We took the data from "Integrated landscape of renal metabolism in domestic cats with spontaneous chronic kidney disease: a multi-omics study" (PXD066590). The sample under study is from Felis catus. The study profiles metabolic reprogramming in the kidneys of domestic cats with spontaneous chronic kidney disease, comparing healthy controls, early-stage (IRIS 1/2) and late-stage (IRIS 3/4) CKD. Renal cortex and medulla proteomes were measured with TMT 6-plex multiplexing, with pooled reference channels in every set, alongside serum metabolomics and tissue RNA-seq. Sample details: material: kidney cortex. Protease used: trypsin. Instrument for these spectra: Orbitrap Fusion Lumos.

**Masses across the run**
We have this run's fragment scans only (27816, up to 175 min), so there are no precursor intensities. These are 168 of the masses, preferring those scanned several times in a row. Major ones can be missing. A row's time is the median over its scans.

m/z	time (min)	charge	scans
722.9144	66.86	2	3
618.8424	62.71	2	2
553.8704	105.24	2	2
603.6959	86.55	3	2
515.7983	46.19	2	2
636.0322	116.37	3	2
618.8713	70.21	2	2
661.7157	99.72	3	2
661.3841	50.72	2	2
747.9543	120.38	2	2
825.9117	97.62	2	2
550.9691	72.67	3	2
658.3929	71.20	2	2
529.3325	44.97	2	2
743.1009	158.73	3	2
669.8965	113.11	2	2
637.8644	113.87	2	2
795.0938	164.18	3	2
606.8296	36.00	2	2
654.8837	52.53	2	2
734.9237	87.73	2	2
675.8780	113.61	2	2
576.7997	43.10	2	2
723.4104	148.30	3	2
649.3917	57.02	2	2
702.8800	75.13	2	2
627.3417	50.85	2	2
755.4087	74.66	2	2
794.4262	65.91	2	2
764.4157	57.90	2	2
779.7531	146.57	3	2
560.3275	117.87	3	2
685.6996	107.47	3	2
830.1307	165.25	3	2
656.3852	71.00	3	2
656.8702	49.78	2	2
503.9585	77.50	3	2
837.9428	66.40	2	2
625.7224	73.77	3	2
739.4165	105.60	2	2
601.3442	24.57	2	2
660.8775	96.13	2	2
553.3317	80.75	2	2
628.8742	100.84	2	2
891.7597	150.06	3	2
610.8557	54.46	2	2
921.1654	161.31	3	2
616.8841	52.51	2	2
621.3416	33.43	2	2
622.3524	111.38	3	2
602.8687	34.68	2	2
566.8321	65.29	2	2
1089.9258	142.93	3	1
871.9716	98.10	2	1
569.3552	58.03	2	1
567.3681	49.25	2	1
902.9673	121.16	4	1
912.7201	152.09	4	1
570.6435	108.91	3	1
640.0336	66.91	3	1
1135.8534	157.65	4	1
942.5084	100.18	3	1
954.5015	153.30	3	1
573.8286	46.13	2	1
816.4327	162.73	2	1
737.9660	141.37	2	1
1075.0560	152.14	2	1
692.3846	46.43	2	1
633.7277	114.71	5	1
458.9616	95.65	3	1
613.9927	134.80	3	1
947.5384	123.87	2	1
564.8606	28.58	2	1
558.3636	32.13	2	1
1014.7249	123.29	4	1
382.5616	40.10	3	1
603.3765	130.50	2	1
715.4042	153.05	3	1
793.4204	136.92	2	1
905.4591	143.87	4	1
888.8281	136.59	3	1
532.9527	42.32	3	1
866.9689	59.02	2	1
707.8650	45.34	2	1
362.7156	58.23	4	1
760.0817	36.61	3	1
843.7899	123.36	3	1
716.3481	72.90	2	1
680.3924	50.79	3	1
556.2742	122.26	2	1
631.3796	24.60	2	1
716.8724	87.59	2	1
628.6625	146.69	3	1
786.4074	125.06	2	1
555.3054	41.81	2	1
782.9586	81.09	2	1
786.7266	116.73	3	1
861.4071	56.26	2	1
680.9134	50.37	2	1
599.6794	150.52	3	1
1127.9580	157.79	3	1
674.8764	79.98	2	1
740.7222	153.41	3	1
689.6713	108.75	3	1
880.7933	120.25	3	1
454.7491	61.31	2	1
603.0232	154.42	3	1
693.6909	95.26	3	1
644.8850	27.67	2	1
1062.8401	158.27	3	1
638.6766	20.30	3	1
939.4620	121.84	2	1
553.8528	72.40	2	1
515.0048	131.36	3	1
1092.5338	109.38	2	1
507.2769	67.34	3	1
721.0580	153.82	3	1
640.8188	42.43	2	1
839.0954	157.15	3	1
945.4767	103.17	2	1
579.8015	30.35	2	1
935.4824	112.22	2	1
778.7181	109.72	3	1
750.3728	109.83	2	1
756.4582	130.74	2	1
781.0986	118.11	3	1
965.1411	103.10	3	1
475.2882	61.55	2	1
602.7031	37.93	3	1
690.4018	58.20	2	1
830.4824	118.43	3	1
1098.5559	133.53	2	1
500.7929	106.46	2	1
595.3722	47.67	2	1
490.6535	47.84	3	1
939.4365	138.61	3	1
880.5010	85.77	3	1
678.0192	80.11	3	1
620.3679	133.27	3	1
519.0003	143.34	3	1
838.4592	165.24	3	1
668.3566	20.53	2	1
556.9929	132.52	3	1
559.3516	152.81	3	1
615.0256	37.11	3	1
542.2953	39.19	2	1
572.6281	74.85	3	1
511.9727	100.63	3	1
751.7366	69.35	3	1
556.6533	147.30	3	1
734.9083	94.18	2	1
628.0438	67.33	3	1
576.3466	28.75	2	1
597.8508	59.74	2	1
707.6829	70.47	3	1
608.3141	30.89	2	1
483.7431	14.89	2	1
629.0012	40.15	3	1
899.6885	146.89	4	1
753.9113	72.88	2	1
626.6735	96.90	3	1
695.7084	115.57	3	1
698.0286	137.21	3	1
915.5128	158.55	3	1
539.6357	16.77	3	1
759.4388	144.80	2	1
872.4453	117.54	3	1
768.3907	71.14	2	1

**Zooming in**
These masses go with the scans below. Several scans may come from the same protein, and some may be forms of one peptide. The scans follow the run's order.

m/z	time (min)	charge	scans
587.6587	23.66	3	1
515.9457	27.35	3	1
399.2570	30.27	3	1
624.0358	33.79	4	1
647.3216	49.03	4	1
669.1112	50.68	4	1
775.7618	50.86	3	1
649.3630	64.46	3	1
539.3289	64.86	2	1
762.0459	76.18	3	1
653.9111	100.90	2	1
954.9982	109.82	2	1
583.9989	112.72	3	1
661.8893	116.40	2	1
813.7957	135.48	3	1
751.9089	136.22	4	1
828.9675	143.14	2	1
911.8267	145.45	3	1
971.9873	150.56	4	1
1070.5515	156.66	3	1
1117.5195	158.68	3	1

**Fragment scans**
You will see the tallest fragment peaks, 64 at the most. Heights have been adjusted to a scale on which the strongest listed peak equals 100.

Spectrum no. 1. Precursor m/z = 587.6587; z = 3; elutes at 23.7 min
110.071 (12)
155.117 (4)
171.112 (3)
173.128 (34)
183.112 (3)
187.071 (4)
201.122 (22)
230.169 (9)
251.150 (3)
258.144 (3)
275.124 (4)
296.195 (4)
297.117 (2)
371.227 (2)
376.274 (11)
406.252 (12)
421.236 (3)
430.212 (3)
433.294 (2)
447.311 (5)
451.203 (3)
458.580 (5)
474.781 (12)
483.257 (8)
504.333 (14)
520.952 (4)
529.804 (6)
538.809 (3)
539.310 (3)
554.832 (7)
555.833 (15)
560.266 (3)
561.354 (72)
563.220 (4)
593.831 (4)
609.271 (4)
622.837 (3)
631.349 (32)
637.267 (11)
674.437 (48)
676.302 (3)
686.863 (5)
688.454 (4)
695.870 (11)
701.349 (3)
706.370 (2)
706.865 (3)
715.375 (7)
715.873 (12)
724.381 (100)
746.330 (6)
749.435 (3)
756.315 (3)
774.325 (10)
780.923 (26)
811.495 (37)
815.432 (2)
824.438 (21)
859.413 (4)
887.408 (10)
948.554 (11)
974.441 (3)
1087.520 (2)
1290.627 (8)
Peak assignments: {"110.071": "imm(H)", "171.112": "internal-IG", "173.128": "a2", "183.112": "b2-H2O", "187.071": "internal-GE", "201.122": "b2", "230.169": "intact tag", "251.150": "internal-HL", "258.144": "internal-SIG", "275.124": "internal-HH", "296.195": "b3-H2O", "371.227": "b4", "376.274": "y1", "406.252": "y6(2+)", "447.311": "y2", "451.203": "internal-GQQH", "474.781": "y7(2+)", "483.257": "y12(3+)", "504.333": "y3", "520.952": "y13(3+)", "538.809": "y8(2+)", "539.310": "y8(2+)+i", "561.354": "y4", "622.837": "y10-NH3(2+)", "631.349": "y10(2+)", "674.437": "y5", "686.863": "y11-H2O(2+)", "695.870": "y11(2+)", "715.375": "y12-H2O(2+)", "715.873": "y12-NH3(2+)", "724.381": "y12(2+)", "780.923": "y13(2+)", "811.495": "y6", "815.432": "y14-H2O(2+)", "824.438": "y14(2+)", "948.554": "y7", "1087.520": "b10"}
Ranked matches:
- LSIGEGQQHHLGGAK(tmt) | 99%
Protein: Fibrinogen C-terminal domain-containing protein (FGG, A0ABI7YZQ5)

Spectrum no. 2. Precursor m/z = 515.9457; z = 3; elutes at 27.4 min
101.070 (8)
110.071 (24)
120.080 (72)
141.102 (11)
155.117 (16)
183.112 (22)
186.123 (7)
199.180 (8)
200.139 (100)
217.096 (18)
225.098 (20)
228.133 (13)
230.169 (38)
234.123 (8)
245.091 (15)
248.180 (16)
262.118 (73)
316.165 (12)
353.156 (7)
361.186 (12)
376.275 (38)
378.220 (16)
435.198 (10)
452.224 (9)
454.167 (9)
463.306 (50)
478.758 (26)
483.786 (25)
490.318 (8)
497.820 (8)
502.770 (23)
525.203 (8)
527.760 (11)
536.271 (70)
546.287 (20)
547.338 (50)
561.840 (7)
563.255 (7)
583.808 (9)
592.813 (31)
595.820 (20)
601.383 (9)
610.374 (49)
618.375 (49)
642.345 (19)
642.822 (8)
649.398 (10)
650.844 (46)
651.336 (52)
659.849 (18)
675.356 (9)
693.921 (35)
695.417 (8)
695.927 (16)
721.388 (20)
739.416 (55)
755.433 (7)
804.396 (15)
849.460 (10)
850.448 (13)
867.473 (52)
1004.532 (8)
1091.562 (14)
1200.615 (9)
Peak assignments: {"101.070": "imm(Q)", "110.071": "imm(H)", "120.080": "imm(F)", "200.139": "a2", "225.098": "internal-SH", "228.133": "b2", "230.169": "intact tag", "353.156": "internal-SHQ", "376.275": "y1", "452.224": "internal-QVSH", "463.306": "y2", "502.770": "y6(2+)", "546.287": "y7(2+)", "595.820": "y8(2+)", "610.374": "y3", "650.844": "y9-H2O(2+)", "651.336": "y9-NH3(2+)", "659.849": "y9(2+)", "739.416": "y4", "849.460": "y5-H2O", "850.448": "y5-NH3", "867.473": "y5", "1004.532": "y6", "1091.562": "y7"}
Ranked matches:
- NIQVSHQEFSK(tmt) | 99%
Protein: BRO1 domain-containing protein (PDCD6IP, A0ABI7WEA7)

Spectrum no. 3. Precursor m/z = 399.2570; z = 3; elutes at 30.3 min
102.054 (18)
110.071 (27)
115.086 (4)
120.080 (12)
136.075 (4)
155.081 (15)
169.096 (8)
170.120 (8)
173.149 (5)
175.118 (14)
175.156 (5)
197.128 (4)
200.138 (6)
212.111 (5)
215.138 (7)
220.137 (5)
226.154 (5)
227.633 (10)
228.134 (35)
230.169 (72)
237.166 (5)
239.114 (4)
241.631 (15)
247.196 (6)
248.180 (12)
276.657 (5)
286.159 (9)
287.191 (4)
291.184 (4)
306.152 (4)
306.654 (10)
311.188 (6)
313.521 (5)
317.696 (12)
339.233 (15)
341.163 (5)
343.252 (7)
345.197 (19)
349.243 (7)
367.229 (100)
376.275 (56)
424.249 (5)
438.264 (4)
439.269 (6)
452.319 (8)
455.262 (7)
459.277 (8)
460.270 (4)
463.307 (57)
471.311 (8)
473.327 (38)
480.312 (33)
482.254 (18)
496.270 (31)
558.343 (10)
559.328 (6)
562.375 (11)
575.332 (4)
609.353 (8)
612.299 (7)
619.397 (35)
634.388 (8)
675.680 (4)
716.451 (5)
Peak assignments: {"110.071": "imm(H)", "155.081": "internal-PG", "230.169": "intact tag", "317.696": "b4(2+)", "339.233": "a1", "367.229": "b1", "376.275": "y1", "452.319": "a2", "463.307": "y2", "480.312": "b2", "562.375": "y3", "619.397": "y4", "634.388": "b4", "716.451": "y5"}
Ranked matches:
- (tmt)-HLPGVSK(tmt) | 99%
Protein: Serine/threonine-protein phosphatase PGAM5, mitochondrial (PGAM5, A0ABI8A2M5)

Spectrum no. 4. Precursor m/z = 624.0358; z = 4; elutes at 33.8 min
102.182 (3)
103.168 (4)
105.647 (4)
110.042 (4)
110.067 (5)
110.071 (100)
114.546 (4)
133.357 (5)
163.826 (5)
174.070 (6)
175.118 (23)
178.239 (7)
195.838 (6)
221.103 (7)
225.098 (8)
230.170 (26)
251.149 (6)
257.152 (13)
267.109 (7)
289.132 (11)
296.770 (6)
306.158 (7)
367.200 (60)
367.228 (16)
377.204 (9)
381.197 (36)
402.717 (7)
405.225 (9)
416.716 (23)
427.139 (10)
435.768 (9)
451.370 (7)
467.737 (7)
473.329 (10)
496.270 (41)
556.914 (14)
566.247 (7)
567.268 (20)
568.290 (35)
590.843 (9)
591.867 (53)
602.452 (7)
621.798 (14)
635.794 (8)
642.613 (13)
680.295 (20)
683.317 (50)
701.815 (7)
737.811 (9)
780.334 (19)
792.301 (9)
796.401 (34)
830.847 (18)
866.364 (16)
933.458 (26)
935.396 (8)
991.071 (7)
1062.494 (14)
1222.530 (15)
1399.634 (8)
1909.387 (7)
Peak assignments: -
Ranked matches: no confident match

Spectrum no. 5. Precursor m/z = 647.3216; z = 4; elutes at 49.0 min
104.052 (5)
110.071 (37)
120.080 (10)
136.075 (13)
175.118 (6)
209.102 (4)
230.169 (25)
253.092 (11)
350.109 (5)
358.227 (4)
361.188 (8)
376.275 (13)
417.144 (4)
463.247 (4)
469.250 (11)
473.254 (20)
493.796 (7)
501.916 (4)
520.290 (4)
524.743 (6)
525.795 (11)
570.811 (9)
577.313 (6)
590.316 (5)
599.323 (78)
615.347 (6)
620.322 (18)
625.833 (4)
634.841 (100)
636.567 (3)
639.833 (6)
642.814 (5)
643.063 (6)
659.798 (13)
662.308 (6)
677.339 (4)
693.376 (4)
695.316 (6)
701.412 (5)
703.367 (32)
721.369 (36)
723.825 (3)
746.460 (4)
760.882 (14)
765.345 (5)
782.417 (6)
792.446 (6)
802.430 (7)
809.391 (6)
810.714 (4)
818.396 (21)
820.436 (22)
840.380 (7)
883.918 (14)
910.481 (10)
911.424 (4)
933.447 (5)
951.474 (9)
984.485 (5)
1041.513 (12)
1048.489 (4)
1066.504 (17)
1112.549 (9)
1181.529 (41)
Peak assignments: {"104.052": "imm(M)", "110.071": "imm(H)", "120.080": "imm(F)", "136.075": "imm(Y)", "209.102": "internal-HA", "230.169": "intact tag", "253.092": "internal-DH", "358.227": "b1", "376.275": "y1", "469.250": "y11(3+)", "473.254": "b2", "520.290": "y7(2+)", "570.811": "y8(2+)", "590.316": "y9-H2O(2+)", "599.323": "y9(2+)", "620.322": "b3", "625.833": "y10-H2O(2+)", "634.841": "y10(2+)", "642.814": "parent-H2O(4+)", "643.063": "parent-NH3(4+)", "659.798": "b9(2+)", "693.376": "a4", "695.316": "b10(2+)", "701.412": "y4-NH3", "703.367": "y11(2+)", "721.369": "b4", "723.825": "b11(2+)", "760.882": "y12(2+)", "765.345": "b12-H2O(2+)", "792.446": "a5", "802.430": "b5-H2O", "809.391": "y13-H2O(2+)", "818.396": "y13(2+)", "820.436": "b5", "883.918": "y14(2+)", "933.447": "y15(2+)", "951.474": "b6", "1048.489": "b7-H2O", "1066.504": "b7", "1181.529": "b8"}
Ranked matches:
- (tmt)-QDFTVMDDHAGTYGTGERK(tmt) | 99%
Protein: Microtubule-associated protein (MAPT, A0ABI7XG37)

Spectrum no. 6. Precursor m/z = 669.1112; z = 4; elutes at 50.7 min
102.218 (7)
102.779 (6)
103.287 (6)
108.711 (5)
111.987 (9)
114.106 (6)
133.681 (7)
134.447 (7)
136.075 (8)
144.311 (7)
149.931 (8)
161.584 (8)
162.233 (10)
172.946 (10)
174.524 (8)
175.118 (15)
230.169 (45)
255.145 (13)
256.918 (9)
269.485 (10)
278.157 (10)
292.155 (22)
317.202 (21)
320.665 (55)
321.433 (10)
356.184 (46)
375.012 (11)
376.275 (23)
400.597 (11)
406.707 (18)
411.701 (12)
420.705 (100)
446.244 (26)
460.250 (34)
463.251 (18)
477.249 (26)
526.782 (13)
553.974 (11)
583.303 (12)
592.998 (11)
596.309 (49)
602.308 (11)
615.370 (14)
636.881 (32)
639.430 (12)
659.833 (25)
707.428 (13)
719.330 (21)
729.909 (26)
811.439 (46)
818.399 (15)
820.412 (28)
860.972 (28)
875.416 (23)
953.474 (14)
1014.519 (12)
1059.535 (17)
Peak assignments: {"136.075": "imm(Y)", "175.118": "y1", "230.169": "intact tag", "255.145": "y2-NH3", "292.155": "b3(2+)", "320.665": "b4(2+)", "356.184": "b5(2+)", "411.701": "b6-H2O(2+)", "420.705": "b6(2+)", "446.244": "b2", "460.250": "y4", "477.249": "b7(2+)", "526.782": "b8(2+)", "553.974": "b11(3+)", "583.303": "b3", "707.428": "internal-VYK(tmt)S", "719.330": "y7", "729.909": "y12(2+)", "811.439": "y13(2+)", "818.399": "y8", "860.972": "y14(2+)", "1014.519": "y10"}
Ranked matches:
- (tmt)-TDHGAEIVYK(tmt)SPVVSGDTSPR | 99%
Protein: Microtubule-associated protein (MAPT, A0ABI7XG37)

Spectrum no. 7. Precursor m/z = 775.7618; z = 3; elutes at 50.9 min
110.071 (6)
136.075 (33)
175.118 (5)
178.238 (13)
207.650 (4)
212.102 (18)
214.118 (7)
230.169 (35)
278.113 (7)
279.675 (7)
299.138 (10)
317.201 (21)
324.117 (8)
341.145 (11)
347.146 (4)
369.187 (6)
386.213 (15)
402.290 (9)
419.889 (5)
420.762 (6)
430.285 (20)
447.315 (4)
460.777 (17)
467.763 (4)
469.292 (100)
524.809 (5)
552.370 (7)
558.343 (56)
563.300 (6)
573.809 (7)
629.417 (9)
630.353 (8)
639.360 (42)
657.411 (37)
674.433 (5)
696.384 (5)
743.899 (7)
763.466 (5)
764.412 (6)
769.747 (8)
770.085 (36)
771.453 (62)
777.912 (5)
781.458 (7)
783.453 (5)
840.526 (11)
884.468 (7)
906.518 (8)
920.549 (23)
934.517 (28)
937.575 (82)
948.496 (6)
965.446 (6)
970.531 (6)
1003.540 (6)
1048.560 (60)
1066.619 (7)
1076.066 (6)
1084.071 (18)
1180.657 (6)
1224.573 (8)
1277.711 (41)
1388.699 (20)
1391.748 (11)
Peak assignments: {"136.075": "imm(Y)", "175.118": "y1", "212.102": "internal-NP", "214.118": "internal-VN", "230.169": "intact tag", "278.113": "internal-NY", "317.201": "b1", "341.145": "internal-PNE", "369.187": "y3-NH3", "386.213": "y3", "402.290": "a2", "420.762": "y5(2+)", "430.285": "b2", "460.777": "y6-NH3(2+)", "469.292": "y6(2+)", "524.809": "y7-H2O(2+)", "552.370": "internal-PPK(tmt)", "558.343": "b3", "629.417": "a4", "630.353": "y9-H2O(2+)", "639.360": "y9(2+)", "657.411": "b4", "696.384": "y10(2+)", "763.466": "internal-PPK(tmt)PN", "770.085": "parent-NH3(3+)", "771.453": "b5", "777.912": "y11(2+)", "840.526": "y5", "884.468": "y13(2+)", "906.518": "a6", "920.549": "y6-NH3", "934.517": "b6", "937.575": "y6", "948.496": "y14(2+)", "970.531": "b13(2+)", "1048.560": "b7", "1066.619": "y7", "1180.657": "y8", "1277.711": "y9", "1388.699": "b10", "1391.748": "y10"}
Ranked matches:
- (tmt)-SIQVNYNPNEPPK(tmt)PNR | 99%
Protein: Fibrinogen C-terminal domain-containing protein (FGG, A0ABI7YZQ5)

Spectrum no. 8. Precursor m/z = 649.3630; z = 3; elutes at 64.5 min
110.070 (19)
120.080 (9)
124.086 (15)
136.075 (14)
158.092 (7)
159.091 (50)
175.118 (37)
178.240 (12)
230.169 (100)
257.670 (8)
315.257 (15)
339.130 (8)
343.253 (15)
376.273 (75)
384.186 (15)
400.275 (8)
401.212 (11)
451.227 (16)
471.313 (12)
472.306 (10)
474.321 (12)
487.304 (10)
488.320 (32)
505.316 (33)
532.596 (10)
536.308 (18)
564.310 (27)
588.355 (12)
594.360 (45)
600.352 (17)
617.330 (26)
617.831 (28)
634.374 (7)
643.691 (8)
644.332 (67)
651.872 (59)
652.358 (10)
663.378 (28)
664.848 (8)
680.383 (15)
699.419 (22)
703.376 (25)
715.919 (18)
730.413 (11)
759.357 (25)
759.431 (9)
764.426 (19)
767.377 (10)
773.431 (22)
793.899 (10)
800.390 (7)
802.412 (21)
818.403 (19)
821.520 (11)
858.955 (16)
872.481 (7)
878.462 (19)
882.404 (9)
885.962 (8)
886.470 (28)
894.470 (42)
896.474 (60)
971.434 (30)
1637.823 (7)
Peak assignments: {"120.080": "imm(F)", "158.092": "y1-NH3", "175.118": "y1", "230.169": "intact tag", "315.257": "a1", "343.253": "b1", "384.186": "y3-NH3", "401.212": "y3", "471.313": "b2", "488.320": "b4(2+)", "594.360": "b6(2+)", "644.332": "y6", "651.872": "b7(2+)", "664.848": "y10(2+)", "680.383": "b8(2+)", "759.357": "y7", "764.426": "b10-H2O(2+)", "773.431": "b10(2+)", "793.899": "y12-NH3(2+)", "802.412": "y12(2+)", "971.434": "y9"}
Ranked matches:
- (tmt)-IQFK(tmt)PDDGVSPER | 99%
Protein: K Homology domain-containing protein (FUBP3, A0ABI8APQ5)

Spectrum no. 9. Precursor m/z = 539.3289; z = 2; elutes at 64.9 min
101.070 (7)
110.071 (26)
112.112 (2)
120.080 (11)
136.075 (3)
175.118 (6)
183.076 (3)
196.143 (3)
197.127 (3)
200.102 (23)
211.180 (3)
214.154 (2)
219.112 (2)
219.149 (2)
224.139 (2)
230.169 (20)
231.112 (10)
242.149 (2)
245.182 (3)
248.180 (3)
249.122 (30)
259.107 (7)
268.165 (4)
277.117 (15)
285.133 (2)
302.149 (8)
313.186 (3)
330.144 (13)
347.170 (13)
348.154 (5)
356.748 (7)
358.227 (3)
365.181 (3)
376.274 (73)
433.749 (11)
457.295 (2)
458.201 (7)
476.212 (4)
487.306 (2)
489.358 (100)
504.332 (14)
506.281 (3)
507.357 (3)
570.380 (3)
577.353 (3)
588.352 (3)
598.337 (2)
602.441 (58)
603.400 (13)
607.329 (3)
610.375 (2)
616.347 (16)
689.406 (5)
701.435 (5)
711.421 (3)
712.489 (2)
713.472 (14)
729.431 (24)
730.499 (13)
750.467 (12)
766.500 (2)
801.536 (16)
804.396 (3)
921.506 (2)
Peak assignments: {"101.070": "imm(Q)", "120.080": "imm(F)", "200.102": "internal-AQ", "214.154": "internal-QI-CO", "219.112": "internal-FA", "230.169": "intact tag", "242.149": "internal-QI", "249.122": "a2", "259.107": "b2-H2O", "277.117": "b2", "313.186": "internal-AQI", "330.144": "b3-H2O", "347.170": "internal-FAQ", "348.154": "b3", "376.274": "y1", "458.201": "b4-H2O", "476.212": "b4", "489.358": "y2", "602.441": "y3", "712.489": "y4-H2O", "713.472": "y4-NH3", "730.499": "y4", "801.536": "y5"}
Ranked matches:
- EFAQIIK(tmt) | 98%
Protein: Fumarate hydratase, mitochondrial (FH, A0ABI7WHS5)

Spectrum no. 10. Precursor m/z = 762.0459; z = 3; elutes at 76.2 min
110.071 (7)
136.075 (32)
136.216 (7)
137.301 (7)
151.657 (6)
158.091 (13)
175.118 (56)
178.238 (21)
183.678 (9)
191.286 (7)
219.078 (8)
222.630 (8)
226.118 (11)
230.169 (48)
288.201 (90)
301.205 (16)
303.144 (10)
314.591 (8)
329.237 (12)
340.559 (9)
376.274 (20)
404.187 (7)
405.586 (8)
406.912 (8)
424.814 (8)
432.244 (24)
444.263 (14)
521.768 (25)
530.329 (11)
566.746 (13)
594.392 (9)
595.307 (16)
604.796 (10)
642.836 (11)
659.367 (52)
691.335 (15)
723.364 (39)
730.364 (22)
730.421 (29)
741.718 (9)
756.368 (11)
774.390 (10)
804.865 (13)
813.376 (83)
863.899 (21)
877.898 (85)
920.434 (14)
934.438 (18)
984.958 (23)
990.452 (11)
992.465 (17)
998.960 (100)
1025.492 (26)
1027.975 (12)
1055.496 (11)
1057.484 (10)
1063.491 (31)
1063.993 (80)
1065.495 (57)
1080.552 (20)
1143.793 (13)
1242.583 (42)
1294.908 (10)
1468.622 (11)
Peak assignments: {"136.075": "imm(Y)", "158.091": "y1-NH3", "175.118": "y1", "226.118": "internal-PQ", "230.169": "intact tag", "288.201": "y2", "301.205": "b1", "432.244": "b2", "521.768": "b6(2+)", "530.329": "y4", "595.307": "b3", "659.367": "y5", "723.364": "b4", "756.368": "parent-NH3(3+)", "774.390": "y6", "804.865": "b11-NH3(2+)", "813.376": "b11(2+)", "877.898": "b12(2+)", "934.438": "b13(2+)", "990.452": "b14-NH3(2+)", "992.465": "y15(2+)", "998.960": "b14(2+)", "1025.492": "b6-NH3", "1055.496": "b15(2+)", "1242.583": "y10"}
Ranked matches:
- (tmt)-AMYQYRPQNEDELELR | 99%
Protein: Sorbin and SH3 domain containing 3 (SORBS3, A0ABI8A3M1)

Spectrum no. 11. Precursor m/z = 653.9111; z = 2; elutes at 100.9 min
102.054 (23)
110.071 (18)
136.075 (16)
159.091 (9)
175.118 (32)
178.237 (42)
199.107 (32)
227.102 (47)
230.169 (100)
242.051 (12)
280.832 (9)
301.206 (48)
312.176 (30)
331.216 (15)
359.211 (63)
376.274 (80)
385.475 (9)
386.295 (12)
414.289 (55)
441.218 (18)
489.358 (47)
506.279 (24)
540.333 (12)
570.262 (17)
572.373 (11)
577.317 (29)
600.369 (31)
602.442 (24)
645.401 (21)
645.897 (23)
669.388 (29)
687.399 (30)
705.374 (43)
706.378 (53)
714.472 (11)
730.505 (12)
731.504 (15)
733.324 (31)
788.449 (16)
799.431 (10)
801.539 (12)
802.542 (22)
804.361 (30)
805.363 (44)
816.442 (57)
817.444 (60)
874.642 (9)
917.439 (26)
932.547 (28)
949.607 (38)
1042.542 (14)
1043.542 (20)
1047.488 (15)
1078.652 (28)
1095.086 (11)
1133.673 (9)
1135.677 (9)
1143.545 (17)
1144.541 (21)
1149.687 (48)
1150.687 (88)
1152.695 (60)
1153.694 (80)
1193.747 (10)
Relative to scan 9, this peptide measures about 229.16 Da heavier. The peaks in common include scan 9's y1, y2, y3, y4 and y5. Moved by the same mass: scan 9's b2 to 506.279, b3 to 577.317, b4 to 705.374.
Peak assignments: {"102.054": "imm(E)", "230.169": "intact tag", "331.216": "a1", "359.211": "b1", "376.274": "y1", "489.358": "y2", "506.279": "b2", "577.317": "b3", "602.442": "y3", "645.401": "parent-NH3(2+)", "645.897": "parent-NH3(2+)+i", "705.374": "b4", "730.505": "y4", "801.539": "y5"}
Ranked matches:
- (tmt)-EFAQIIK(tmt) | 98%
Protein: Fumarate hydratase, mitochondrial (FH, A0ABI7WHS5)

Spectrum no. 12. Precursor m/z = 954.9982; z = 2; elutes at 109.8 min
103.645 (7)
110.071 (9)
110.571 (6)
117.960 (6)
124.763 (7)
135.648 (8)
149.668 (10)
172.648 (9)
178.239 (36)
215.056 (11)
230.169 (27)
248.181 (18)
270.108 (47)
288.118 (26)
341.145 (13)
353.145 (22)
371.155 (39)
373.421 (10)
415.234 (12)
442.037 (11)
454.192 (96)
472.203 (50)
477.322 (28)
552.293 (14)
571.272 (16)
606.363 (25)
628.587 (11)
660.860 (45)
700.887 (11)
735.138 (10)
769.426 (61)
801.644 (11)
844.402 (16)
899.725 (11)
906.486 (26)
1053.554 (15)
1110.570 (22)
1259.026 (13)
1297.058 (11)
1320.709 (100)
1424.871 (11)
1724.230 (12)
Peak assignments: {"110.071": "imm(H)", "230.169": "intact tag", "270.108": "b3-H2O", "288.118": "b3", "371.155": "b4-H2O", "415.234": "internal-PLGF", "472.203": "b5-H2O", "477.322": "y2", "552.293": "internal-PLGFH", "571.272": "b6-H2O", "606.363": "y3", "660.860": "y9(2+)", "769.426": "y4", "906.486": "y5", "1053.554": "y6", "1110.570": "y7", "1320.709": "y9"}
Ranked matches:
- (ac)-ASSTTVPLGFHYETK(tmt) | 99%
Protein: Bcl-2 Bcl-2 homology region 1-3 domain-containing protein (BCL2L13, A0ABI7YY40)

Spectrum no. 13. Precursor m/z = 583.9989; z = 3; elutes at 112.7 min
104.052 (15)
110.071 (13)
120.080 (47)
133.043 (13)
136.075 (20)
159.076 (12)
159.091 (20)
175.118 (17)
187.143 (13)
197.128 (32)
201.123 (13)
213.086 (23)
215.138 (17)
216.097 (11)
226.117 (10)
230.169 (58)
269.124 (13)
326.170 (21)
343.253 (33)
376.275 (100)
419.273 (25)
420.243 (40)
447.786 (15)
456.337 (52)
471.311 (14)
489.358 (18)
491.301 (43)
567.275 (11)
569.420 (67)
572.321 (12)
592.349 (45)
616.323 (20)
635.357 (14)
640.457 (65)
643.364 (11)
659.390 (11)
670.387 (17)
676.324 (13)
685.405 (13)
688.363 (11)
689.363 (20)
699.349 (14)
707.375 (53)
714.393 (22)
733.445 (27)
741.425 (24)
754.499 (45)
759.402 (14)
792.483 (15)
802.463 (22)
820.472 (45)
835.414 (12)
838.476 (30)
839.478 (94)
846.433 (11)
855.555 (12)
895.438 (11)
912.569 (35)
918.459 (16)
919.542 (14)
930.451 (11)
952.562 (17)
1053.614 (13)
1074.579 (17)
Peak assignments: {"104.052": "imm(M)", "230.169": "intact tag", "343.253": "b1", "376.275": "y1", "456.337": "b2", "491.301": "y2", "569.420": "b3", "592.349": "y3", "640.457": "b4", "689.363": "y4-H2O", "707.375": "y4", "754.499": "b5", "855.555": "b6", "895.438": "y6", "912.569": "b7"}
Ranked matches:
- (tmt)-ILIANTGMDTDK(tmt) | 99%
Protein: T-complex protein 1 subunit beta (CCT2, A0ABI7WXP9)

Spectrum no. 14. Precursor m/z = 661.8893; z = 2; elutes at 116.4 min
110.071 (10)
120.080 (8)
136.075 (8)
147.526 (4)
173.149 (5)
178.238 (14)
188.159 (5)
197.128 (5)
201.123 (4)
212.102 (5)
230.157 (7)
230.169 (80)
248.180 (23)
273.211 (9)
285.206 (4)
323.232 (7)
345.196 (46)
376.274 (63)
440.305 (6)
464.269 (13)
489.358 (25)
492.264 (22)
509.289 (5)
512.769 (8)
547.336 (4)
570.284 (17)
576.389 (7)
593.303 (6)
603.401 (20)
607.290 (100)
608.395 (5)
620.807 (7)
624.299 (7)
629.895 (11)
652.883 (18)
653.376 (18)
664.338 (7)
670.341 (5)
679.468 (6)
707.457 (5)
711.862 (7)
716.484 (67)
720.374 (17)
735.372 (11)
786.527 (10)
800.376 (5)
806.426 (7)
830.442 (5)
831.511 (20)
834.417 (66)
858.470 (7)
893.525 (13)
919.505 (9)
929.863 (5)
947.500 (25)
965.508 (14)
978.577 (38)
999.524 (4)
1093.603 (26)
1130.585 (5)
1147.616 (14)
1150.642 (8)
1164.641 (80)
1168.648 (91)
Peak assignments: -
Ranked matches: not identified

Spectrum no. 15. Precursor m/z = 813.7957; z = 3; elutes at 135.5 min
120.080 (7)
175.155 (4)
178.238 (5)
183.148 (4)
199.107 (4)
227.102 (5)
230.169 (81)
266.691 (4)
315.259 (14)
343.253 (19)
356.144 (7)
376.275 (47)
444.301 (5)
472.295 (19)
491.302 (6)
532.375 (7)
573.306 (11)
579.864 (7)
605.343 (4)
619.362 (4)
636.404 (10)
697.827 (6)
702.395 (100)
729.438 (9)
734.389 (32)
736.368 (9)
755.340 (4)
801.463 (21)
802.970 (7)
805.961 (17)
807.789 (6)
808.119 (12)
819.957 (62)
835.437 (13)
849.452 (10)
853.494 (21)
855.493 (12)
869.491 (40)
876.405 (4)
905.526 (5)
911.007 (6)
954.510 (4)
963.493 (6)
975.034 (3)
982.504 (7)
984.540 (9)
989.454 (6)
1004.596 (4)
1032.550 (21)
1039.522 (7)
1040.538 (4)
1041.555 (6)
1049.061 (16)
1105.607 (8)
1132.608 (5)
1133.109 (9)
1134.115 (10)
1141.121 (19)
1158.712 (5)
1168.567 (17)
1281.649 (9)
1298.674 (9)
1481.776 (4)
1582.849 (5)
Peak assignments: {"120.080": "imm(F)", "230.169": "intact tag", "315.259": "a1", "343.253": "b1", "376.275": "y1", "444.301": "a2", "472.295": "b2", "491.302": "y2", "579.864": "y6(2+)", "605.343": "y3", "619.362": "b3", "636.404": "y7(2+)", "702.395": "y4", "729.438": "y9(2+)", "734.389": "b4", "801.463": "y5", "802.970": "y10(2+)", "807.789": "parent-H2O(3+)", "808.119": "parent-NH3(3+)", "819.957": "b10(2+)", "835.437": "b5", "853.494": "y11(2+)", "869.491": "b11(2+)", "911.007": "y12(2+)", "954.510": "a6", "975.034": "b13(2+)", "982.504": "b6", "984.540": "y13(2+)", "1032.550": "b14(2+)", "1039.522": "b7", "1049.061": "y14(2+)", "1158.712": "y6", "1168.567": "b8", "1281.649": "b9"}
Ranked matches:
- (tmt)-IEFDTFGELK(tmt)VPNDK(tmt) | 99%
Protein: Fumarate hydratase, mitochondrial (FH, A0ABI7WHS5)

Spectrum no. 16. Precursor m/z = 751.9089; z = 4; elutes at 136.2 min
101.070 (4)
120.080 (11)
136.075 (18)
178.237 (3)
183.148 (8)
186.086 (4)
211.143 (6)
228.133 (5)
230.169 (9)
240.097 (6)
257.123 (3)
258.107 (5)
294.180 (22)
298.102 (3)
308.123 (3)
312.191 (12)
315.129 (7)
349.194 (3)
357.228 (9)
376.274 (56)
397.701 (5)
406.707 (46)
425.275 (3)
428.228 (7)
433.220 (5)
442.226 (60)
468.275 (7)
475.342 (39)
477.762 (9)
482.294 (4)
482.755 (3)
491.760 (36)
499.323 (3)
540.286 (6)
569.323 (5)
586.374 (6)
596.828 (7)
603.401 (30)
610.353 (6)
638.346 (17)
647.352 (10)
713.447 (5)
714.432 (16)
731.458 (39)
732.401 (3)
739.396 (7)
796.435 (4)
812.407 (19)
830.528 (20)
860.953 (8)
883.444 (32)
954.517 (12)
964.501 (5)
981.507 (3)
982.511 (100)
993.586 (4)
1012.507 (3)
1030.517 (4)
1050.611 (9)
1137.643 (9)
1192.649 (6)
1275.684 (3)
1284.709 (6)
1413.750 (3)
Peak assignments: {"101.070": "imm(Q)", "120.080": "imm(F)", "136.075": "imm(Y)", "183.148": "internal-PL-CO", "186.086": "internal-GQ", "211.143": "internal-PL", "228.133": "internal-VQ", "230.169": "intact tag", "240.097": "internal-QE-H2O", "257.123": "internal-QQ", "258.107": "internal-QE", "294.180": "internal-PLT-H2O", "308.123": "internal-SGY", "312.191": "internal-PLT", "315.129": "internal-QDA", "349.194": "b4(2+)", "376.274": "y1", "397.701": "b5-H2O(2+)", "406.707": "b5(2+)", "425.275": "internal-PLTL", "433.220": "b6-H2O(2+)", "442.226": "b6(2+)", "468.275": "b2", "475.342": "y2", "482.294": "internal-PLTLG", "482.755": "b7-H2O(2+)", "491.760": "b7(2+)", "540.286": "b8(2+)", "569.323": "b3", "586.374": "y3-NH3", "596.828": "b9(2+)", "603.401": "y3", "610.353": "internal-PLTLGQ", "638.346": "b10-H2O(2+)", "647.352": "b10(2+)", "713.447": "y4-H2O", "714.432": "y4-NH3", "731.458": "y4", "732.401": "b12(2+)", "796.435": "b13(2+)", "812.407": "b5", "830.528": "y5", "860.953": "b14(2+)", "883.444": "b6", "954.517": "y15-H2O(2+)", "964.501": "b7-H2O", "982.511": "b7", "993.586": "y6", "1050.611": "y7", "1137.643": "y8", "1192.649": "b9", "1275.684": "b10-H2O", "1284.709": "y9", "1413.750": "y10"}
Ranked matches:
- (tmt)-THTQDAVPLTLGQEFSGYVQQVK(tmt) | 99%
Protein: Fumarate hydratase, mitochondrial (FH, A0ABI7WHS5)

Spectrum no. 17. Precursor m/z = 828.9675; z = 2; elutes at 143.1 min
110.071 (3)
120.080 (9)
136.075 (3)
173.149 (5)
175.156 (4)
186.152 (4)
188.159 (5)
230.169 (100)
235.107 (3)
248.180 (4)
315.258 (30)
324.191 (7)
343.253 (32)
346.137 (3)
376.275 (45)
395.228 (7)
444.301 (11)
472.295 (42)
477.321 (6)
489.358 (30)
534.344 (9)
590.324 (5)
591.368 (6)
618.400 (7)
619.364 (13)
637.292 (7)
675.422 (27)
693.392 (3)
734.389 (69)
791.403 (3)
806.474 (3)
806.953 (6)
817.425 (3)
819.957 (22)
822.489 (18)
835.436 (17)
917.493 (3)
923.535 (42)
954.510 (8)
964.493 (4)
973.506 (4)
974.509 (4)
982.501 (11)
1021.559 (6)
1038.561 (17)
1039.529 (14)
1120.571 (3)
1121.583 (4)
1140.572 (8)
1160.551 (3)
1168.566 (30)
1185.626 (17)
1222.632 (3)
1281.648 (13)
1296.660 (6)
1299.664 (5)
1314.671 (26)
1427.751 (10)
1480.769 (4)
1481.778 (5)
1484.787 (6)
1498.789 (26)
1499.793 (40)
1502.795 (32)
Relative to scan 15, the neutral mass is about 782.44 Da lighter. Shared peaks include scan 15's b3, b4, b5, b6, b7, b8, b9 and y1.
Peak assignments: {"120.080": "imm(F)", "230.169": "intact tag", "315.258": "a1", "343.253": "b1", "376.275": "y1", "444.301": "a2", "472.295": "b2", "489.358": "y2", "591.368": "a3", "618.400": "y3", "619.364": "b3", "675.422": "y4", "734.389": "b4", "817.425": "b5-H2O", "819.957": "parent-H2O(2+)", "822.489": "y5", "835.436": "b5", "923.535": "y6", "954.510": "a6", "964.493": "b6-H2O", "982.501": "b6", "1038.561": "y7", "1039.529": "b7", "1140.572": "a8", "1168.566": "b8", "1185.626": "y8", "1281.648": "b9", "1296.660": "y9-H2O", "1314.671": "y9"}
Ranked matches:
- (tmt)-IEFDTFGELK(tmt) | 99%
Protein: Fumarate hydratase, mitochondrial (FH, A0ABI7WHS5)

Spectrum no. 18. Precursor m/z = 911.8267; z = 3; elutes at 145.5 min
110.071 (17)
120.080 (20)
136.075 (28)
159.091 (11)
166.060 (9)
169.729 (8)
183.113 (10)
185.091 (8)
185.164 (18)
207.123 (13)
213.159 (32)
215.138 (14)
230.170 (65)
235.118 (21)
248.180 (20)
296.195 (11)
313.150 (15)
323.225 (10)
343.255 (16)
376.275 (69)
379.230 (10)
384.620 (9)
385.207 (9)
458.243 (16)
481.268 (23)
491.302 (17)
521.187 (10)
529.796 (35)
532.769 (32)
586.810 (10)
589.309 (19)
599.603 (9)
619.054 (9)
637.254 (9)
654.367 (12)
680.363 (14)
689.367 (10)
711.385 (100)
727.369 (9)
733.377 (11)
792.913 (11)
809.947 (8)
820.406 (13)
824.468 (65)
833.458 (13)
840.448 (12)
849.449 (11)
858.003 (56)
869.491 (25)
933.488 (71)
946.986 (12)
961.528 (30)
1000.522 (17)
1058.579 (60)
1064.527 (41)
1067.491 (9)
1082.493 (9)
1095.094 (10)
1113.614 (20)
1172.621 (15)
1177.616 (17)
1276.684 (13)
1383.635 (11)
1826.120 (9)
Peak assignments: {"110.071": "imm(H)", "136.075": "imm(Y)", "185.164": "internal-LV-CO", "207.123": "internal-PH-CO", "213.159": "internal-LV", "230.170": "intact tag", "235.118": "internal-PH", "343.255": "b1", "376.275": "y1", "481.268": "y6(2+)", "491.302": "y2", "529.796": "y7(2+)", "586.810": "y8(2+)", "654.367": "y3", "711.385": "y4", "733.377": "b4", "820.406": "b5", "824.468": "y5", "869.491": "b6-CH4SO", "933.488": "b6", "946.986": "b15-NH3(2+)", "961.528": "y6", "1058.579": "y7", "1064.527": "b7", "1113.614": "b8-CH4SO", "1172.621": "y8", "1177.616": "b8", "1276.684": "b9"}
Ranked matches:
- (tmt)-LM(ox)NESLMLVTALNPHIGYDK(tmt) | 99%
Protein: Fumarate hydratase, mitochondrial (FH, A0ABI7WHS5)

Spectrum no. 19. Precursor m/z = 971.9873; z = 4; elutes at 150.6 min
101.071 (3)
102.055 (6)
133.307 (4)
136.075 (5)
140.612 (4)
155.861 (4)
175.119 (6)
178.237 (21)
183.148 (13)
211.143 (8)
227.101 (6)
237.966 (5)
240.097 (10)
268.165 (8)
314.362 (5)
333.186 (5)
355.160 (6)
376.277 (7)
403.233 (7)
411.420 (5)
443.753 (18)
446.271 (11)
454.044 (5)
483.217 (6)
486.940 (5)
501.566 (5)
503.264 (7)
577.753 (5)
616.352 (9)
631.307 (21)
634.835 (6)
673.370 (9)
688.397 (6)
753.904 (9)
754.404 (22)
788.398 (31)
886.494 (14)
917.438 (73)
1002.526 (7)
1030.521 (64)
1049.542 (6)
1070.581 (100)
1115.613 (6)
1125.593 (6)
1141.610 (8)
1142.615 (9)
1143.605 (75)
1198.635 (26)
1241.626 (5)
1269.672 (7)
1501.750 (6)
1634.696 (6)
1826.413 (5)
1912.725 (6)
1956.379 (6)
Peak assignments: {"101.071": "imm(Q)", "102.055": "imm(E)", "136.075": "imm(Y)", "175.119": "y1", "183.148": "internal-LP-CO", "211.143": "internal-LP", "227.101": "internal-EP", "268.165": "internal-PLG", "333.186": "y3", "355.160": "internal-PEQ", "443.753": "y8(2+)", "446.271": "y4", "483.217": "internal-PEQQ", "503.264": "b3", "616.352": "b4", "631.307": "internal-PLGYAE", "673.370": "b5", "688.397": "y6", "788.398": "b6", "886.494": "y8", "917.438": "b7", "1002.526": "a8", "1030.521": "b8", "1070.581": "y10", "1115.613": "a9", "1125.593": "b9-H2O", "1141.610": "y11", "1142.615": "y11+i", "1143.605": "b9", "1198.635": "y12", "1269.672": "y13"}
Ranked matches:
- (tmt)-EGSLGDELLPLGYAEPEQQEGSSAGAPSPTLELASR | 90%
Protein: BTB domain-containing protein (KCTD12, A0ABI7WJX0)

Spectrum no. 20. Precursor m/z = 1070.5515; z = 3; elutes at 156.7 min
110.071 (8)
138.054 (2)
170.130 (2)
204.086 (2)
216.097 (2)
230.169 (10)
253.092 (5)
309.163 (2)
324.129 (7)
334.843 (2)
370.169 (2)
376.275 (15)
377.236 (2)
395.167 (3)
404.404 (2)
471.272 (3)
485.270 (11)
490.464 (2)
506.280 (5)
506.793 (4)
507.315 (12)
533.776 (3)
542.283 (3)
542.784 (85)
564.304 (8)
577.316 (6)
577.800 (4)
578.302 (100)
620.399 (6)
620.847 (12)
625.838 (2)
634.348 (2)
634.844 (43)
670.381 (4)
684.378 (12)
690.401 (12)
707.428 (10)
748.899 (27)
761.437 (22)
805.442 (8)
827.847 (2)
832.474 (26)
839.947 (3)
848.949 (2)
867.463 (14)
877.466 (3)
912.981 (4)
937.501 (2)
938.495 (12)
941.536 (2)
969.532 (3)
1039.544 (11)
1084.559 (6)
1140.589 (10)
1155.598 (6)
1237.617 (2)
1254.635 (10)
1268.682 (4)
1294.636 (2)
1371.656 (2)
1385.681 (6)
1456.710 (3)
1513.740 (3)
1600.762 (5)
Peak assignments: {"110.071": "imm(H)", "216.097": "internal-NT", "230.169": "intact tag", "253.092": "internal-HD", "324.129": "internal-AHD", "376.275": "y1", "377.236": "b1", "395.167": "internal-AAHD", "485.270": "b7(2+)", "506.280": "b2", "507.315": "y2", "533.776": "b8-H2O(2+)", "542.784": "b8(2+)", "577.316": "b3", "578.302": "b9(2+)", "620.399": "y3", "625.838": "b10-H2O(2+)", "634.844": "b10(2+)", "684.378": "b11(2+)", "690.401": "b4", "707.428": "y4", "748.899": "b12(2+)", "761.437": "b5", "805.442": "b13(2+)", "832.474": "b6", "839.947": "b14-H2O(2+)", "848.949": "b14(2+)", "867.463": "y5", "877.466": "b15(2+)", "912.981": "b16(2+)", "938.495": "y6", "941.536": "a7", "969.532": "b7", "1039.544": "y7", "1084.559": "b8", "1140.589": "y8", "1155.598": "b9", "1237.617": "y9-NH3", "1254.635": "y9", "1268.682": "b10", "1385.681": "y10", "1456.710": "y11", "1513.740": "y12", "1600.762": "y13"}
Ranked matches:
- (tmt)-FEALAAHDALVELSGAMNTTAC(cam)SLMK(tmt) | 99%
Protein: Fumarate hydratase, mitochondrial (FH, A0ABI7WHS5)

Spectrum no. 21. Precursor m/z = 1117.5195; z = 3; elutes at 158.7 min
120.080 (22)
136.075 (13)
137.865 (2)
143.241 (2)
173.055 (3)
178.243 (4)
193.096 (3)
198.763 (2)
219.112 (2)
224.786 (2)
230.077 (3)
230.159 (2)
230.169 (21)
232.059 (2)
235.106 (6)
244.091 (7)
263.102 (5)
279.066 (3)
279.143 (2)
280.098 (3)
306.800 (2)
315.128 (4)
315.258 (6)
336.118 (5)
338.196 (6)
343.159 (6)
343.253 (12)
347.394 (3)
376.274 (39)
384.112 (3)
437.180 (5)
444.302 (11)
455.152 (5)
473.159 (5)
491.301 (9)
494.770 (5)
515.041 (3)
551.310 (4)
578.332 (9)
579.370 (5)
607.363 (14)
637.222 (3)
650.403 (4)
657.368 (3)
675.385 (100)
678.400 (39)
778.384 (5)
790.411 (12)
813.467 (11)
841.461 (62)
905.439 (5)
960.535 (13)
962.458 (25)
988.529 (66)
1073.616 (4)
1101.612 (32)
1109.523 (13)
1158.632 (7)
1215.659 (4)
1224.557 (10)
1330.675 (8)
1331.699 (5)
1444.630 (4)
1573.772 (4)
Peak assignments: {"120.080": "imm(F)", "136.075": "imm(Y)", "173.055": "internal-GD", "219.112": "internal-AF", "230.077": "internal-GGD", "230.169": "intact tag", "235.106": "internal-YA", "244.091": "internal-GDA", "263.102": "internal-FD", "315.128": "internal-AGDA", "315.258": "a1", "336.118": "internal-DGY", "338.196": "y4(2+)", "343.159": "internal-IGGD", "343.253": "b1", "376.274": "y1", "444.302": "b2", "491.301": "y2", "578.332": "y3", "579.370": "a3", "607.363": "b3", "650.403": "a4", "657.368": "y4-H2O", "675.385": "y4", "678.400": "b4", "790.411": "y5", "813.467": "a5", "841.461": "b5", "905.439": "y6", "960.535": "a6", "962.458": "y7", "988.529": "b6", "1073.616": "a7", "1101.612": "b7", "1109.523": "y8", "1158.632": "b8", "1215.659": "b9", "1224.557": "y9", "1330.675": "b10", "1444.630": "y11", "1573.772": "b13"}
Ranked matches:
- (tmt)-LTYAYFIGGDAGDAFDGYDFGDDPSDK(tmt) | 99%
Protein: Fibrinogen C-terminal domain-containing protein (FGG, A0ABI7YZQ5)

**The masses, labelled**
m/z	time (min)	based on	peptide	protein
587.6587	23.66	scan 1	LSIGEGQQHHLGGAK(tmt)	FGG
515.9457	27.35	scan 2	NIQVSHQEFSK(tmt)	PDCD6IP
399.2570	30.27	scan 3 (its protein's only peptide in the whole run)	(tmt)-HLPGVSK(tmt)	PGAM5 (rests on one peptide)
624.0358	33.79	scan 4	unlabelled	-
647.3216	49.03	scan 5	(tmt)-QDFTVMDDHAGTYGTGERK(tmt)	MAPT
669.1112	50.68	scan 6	(tmt)-TDHGAEIVYK(tmt)SPVVSGDTSPR	MAPT
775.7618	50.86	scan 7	(tmt)-SIQVNYNPNEPPK(tmt)PNR	FGG
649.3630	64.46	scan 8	(tmt)-IQFK(tmt)PDDGVSPER	FUBP3
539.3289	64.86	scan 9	EFAQIIK(tmt)	Fumarate hydratase, mitochondrial (A0ABI7WHS5)
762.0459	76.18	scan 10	(tmt)-AMYQYRPQNEDELELR	SORBS3
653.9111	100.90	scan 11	(tmt)-EFAQIIK(tmt)	Fumarate hydratase, mitochondrial (A0ABI7WHS5)
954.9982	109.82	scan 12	(ac)-ASSTTVPLGFHYETK(tmt)	BCL2L13
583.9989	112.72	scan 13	(tmt)-ILIANTGMDTDK(tmt)	CCT2
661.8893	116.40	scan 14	unlabelled	-
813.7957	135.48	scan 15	(tmt)-IEFDTFGELK(tmt)VPNDK(tmt)	Fumarate hydratase, mitochondrial (A0ABI7WHS5)
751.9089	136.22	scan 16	(tmt)-THTQDAVPLTLGQEFSGYVQQVK(tmt)	Fumarate hydratase, mitochondrial (A0ABI7WHS5)
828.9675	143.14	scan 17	(tmt)-IEFDTFGELK(tmt)	Fumarate hydratase, mitochondrial (A0ABI7WHS5)
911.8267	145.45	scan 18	(tmt)-LM(ox)NESLMLVTALNPHIGYDK(tmt)	Fumarate hydratase, mitochondrial (A0ABI7WHS5)
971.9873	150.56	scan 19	(tmt)-EGSLGDELLPLGYAEPEQQEGSSAGAPSPTLELASR	KCTD12
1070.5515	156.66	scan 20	(tmt)-FEALAAHDALVELSGAMNTTAC(cam)SLMK(tmt)	Fumarate hydratase, mitochondrial (A0ABI7WHS5)
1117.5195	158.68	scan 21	(tmt)-LTYAYFIGGDAGDAFDGYDFGDDPSDK(tmt)	FGG

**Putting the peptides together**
- Scans 1, 7 and 21: 3 peptides of Fibrinogen C-terminal domain-containing protein (FGG, A0ABI7YZQ5). These scans cover residues 89-104, 313-339 and 429-443 of its 448 residues.
- Scans 5 and 6: 2 peptides of Microtubule-associated protein (MAPT, A0ABI7XG37). These scans cover residues 6-24 and 780-800 of its 835 residues.
- Scans 9, 11, 15, 16, 17, 18 and 20: 6 peptides of Fumarate hydratase, mitochondrial (FH, A0ABI7WHS5). These scans cover residues 74-88, 246-252, 256-278, 334-359 and 470-489 of its 532 residues.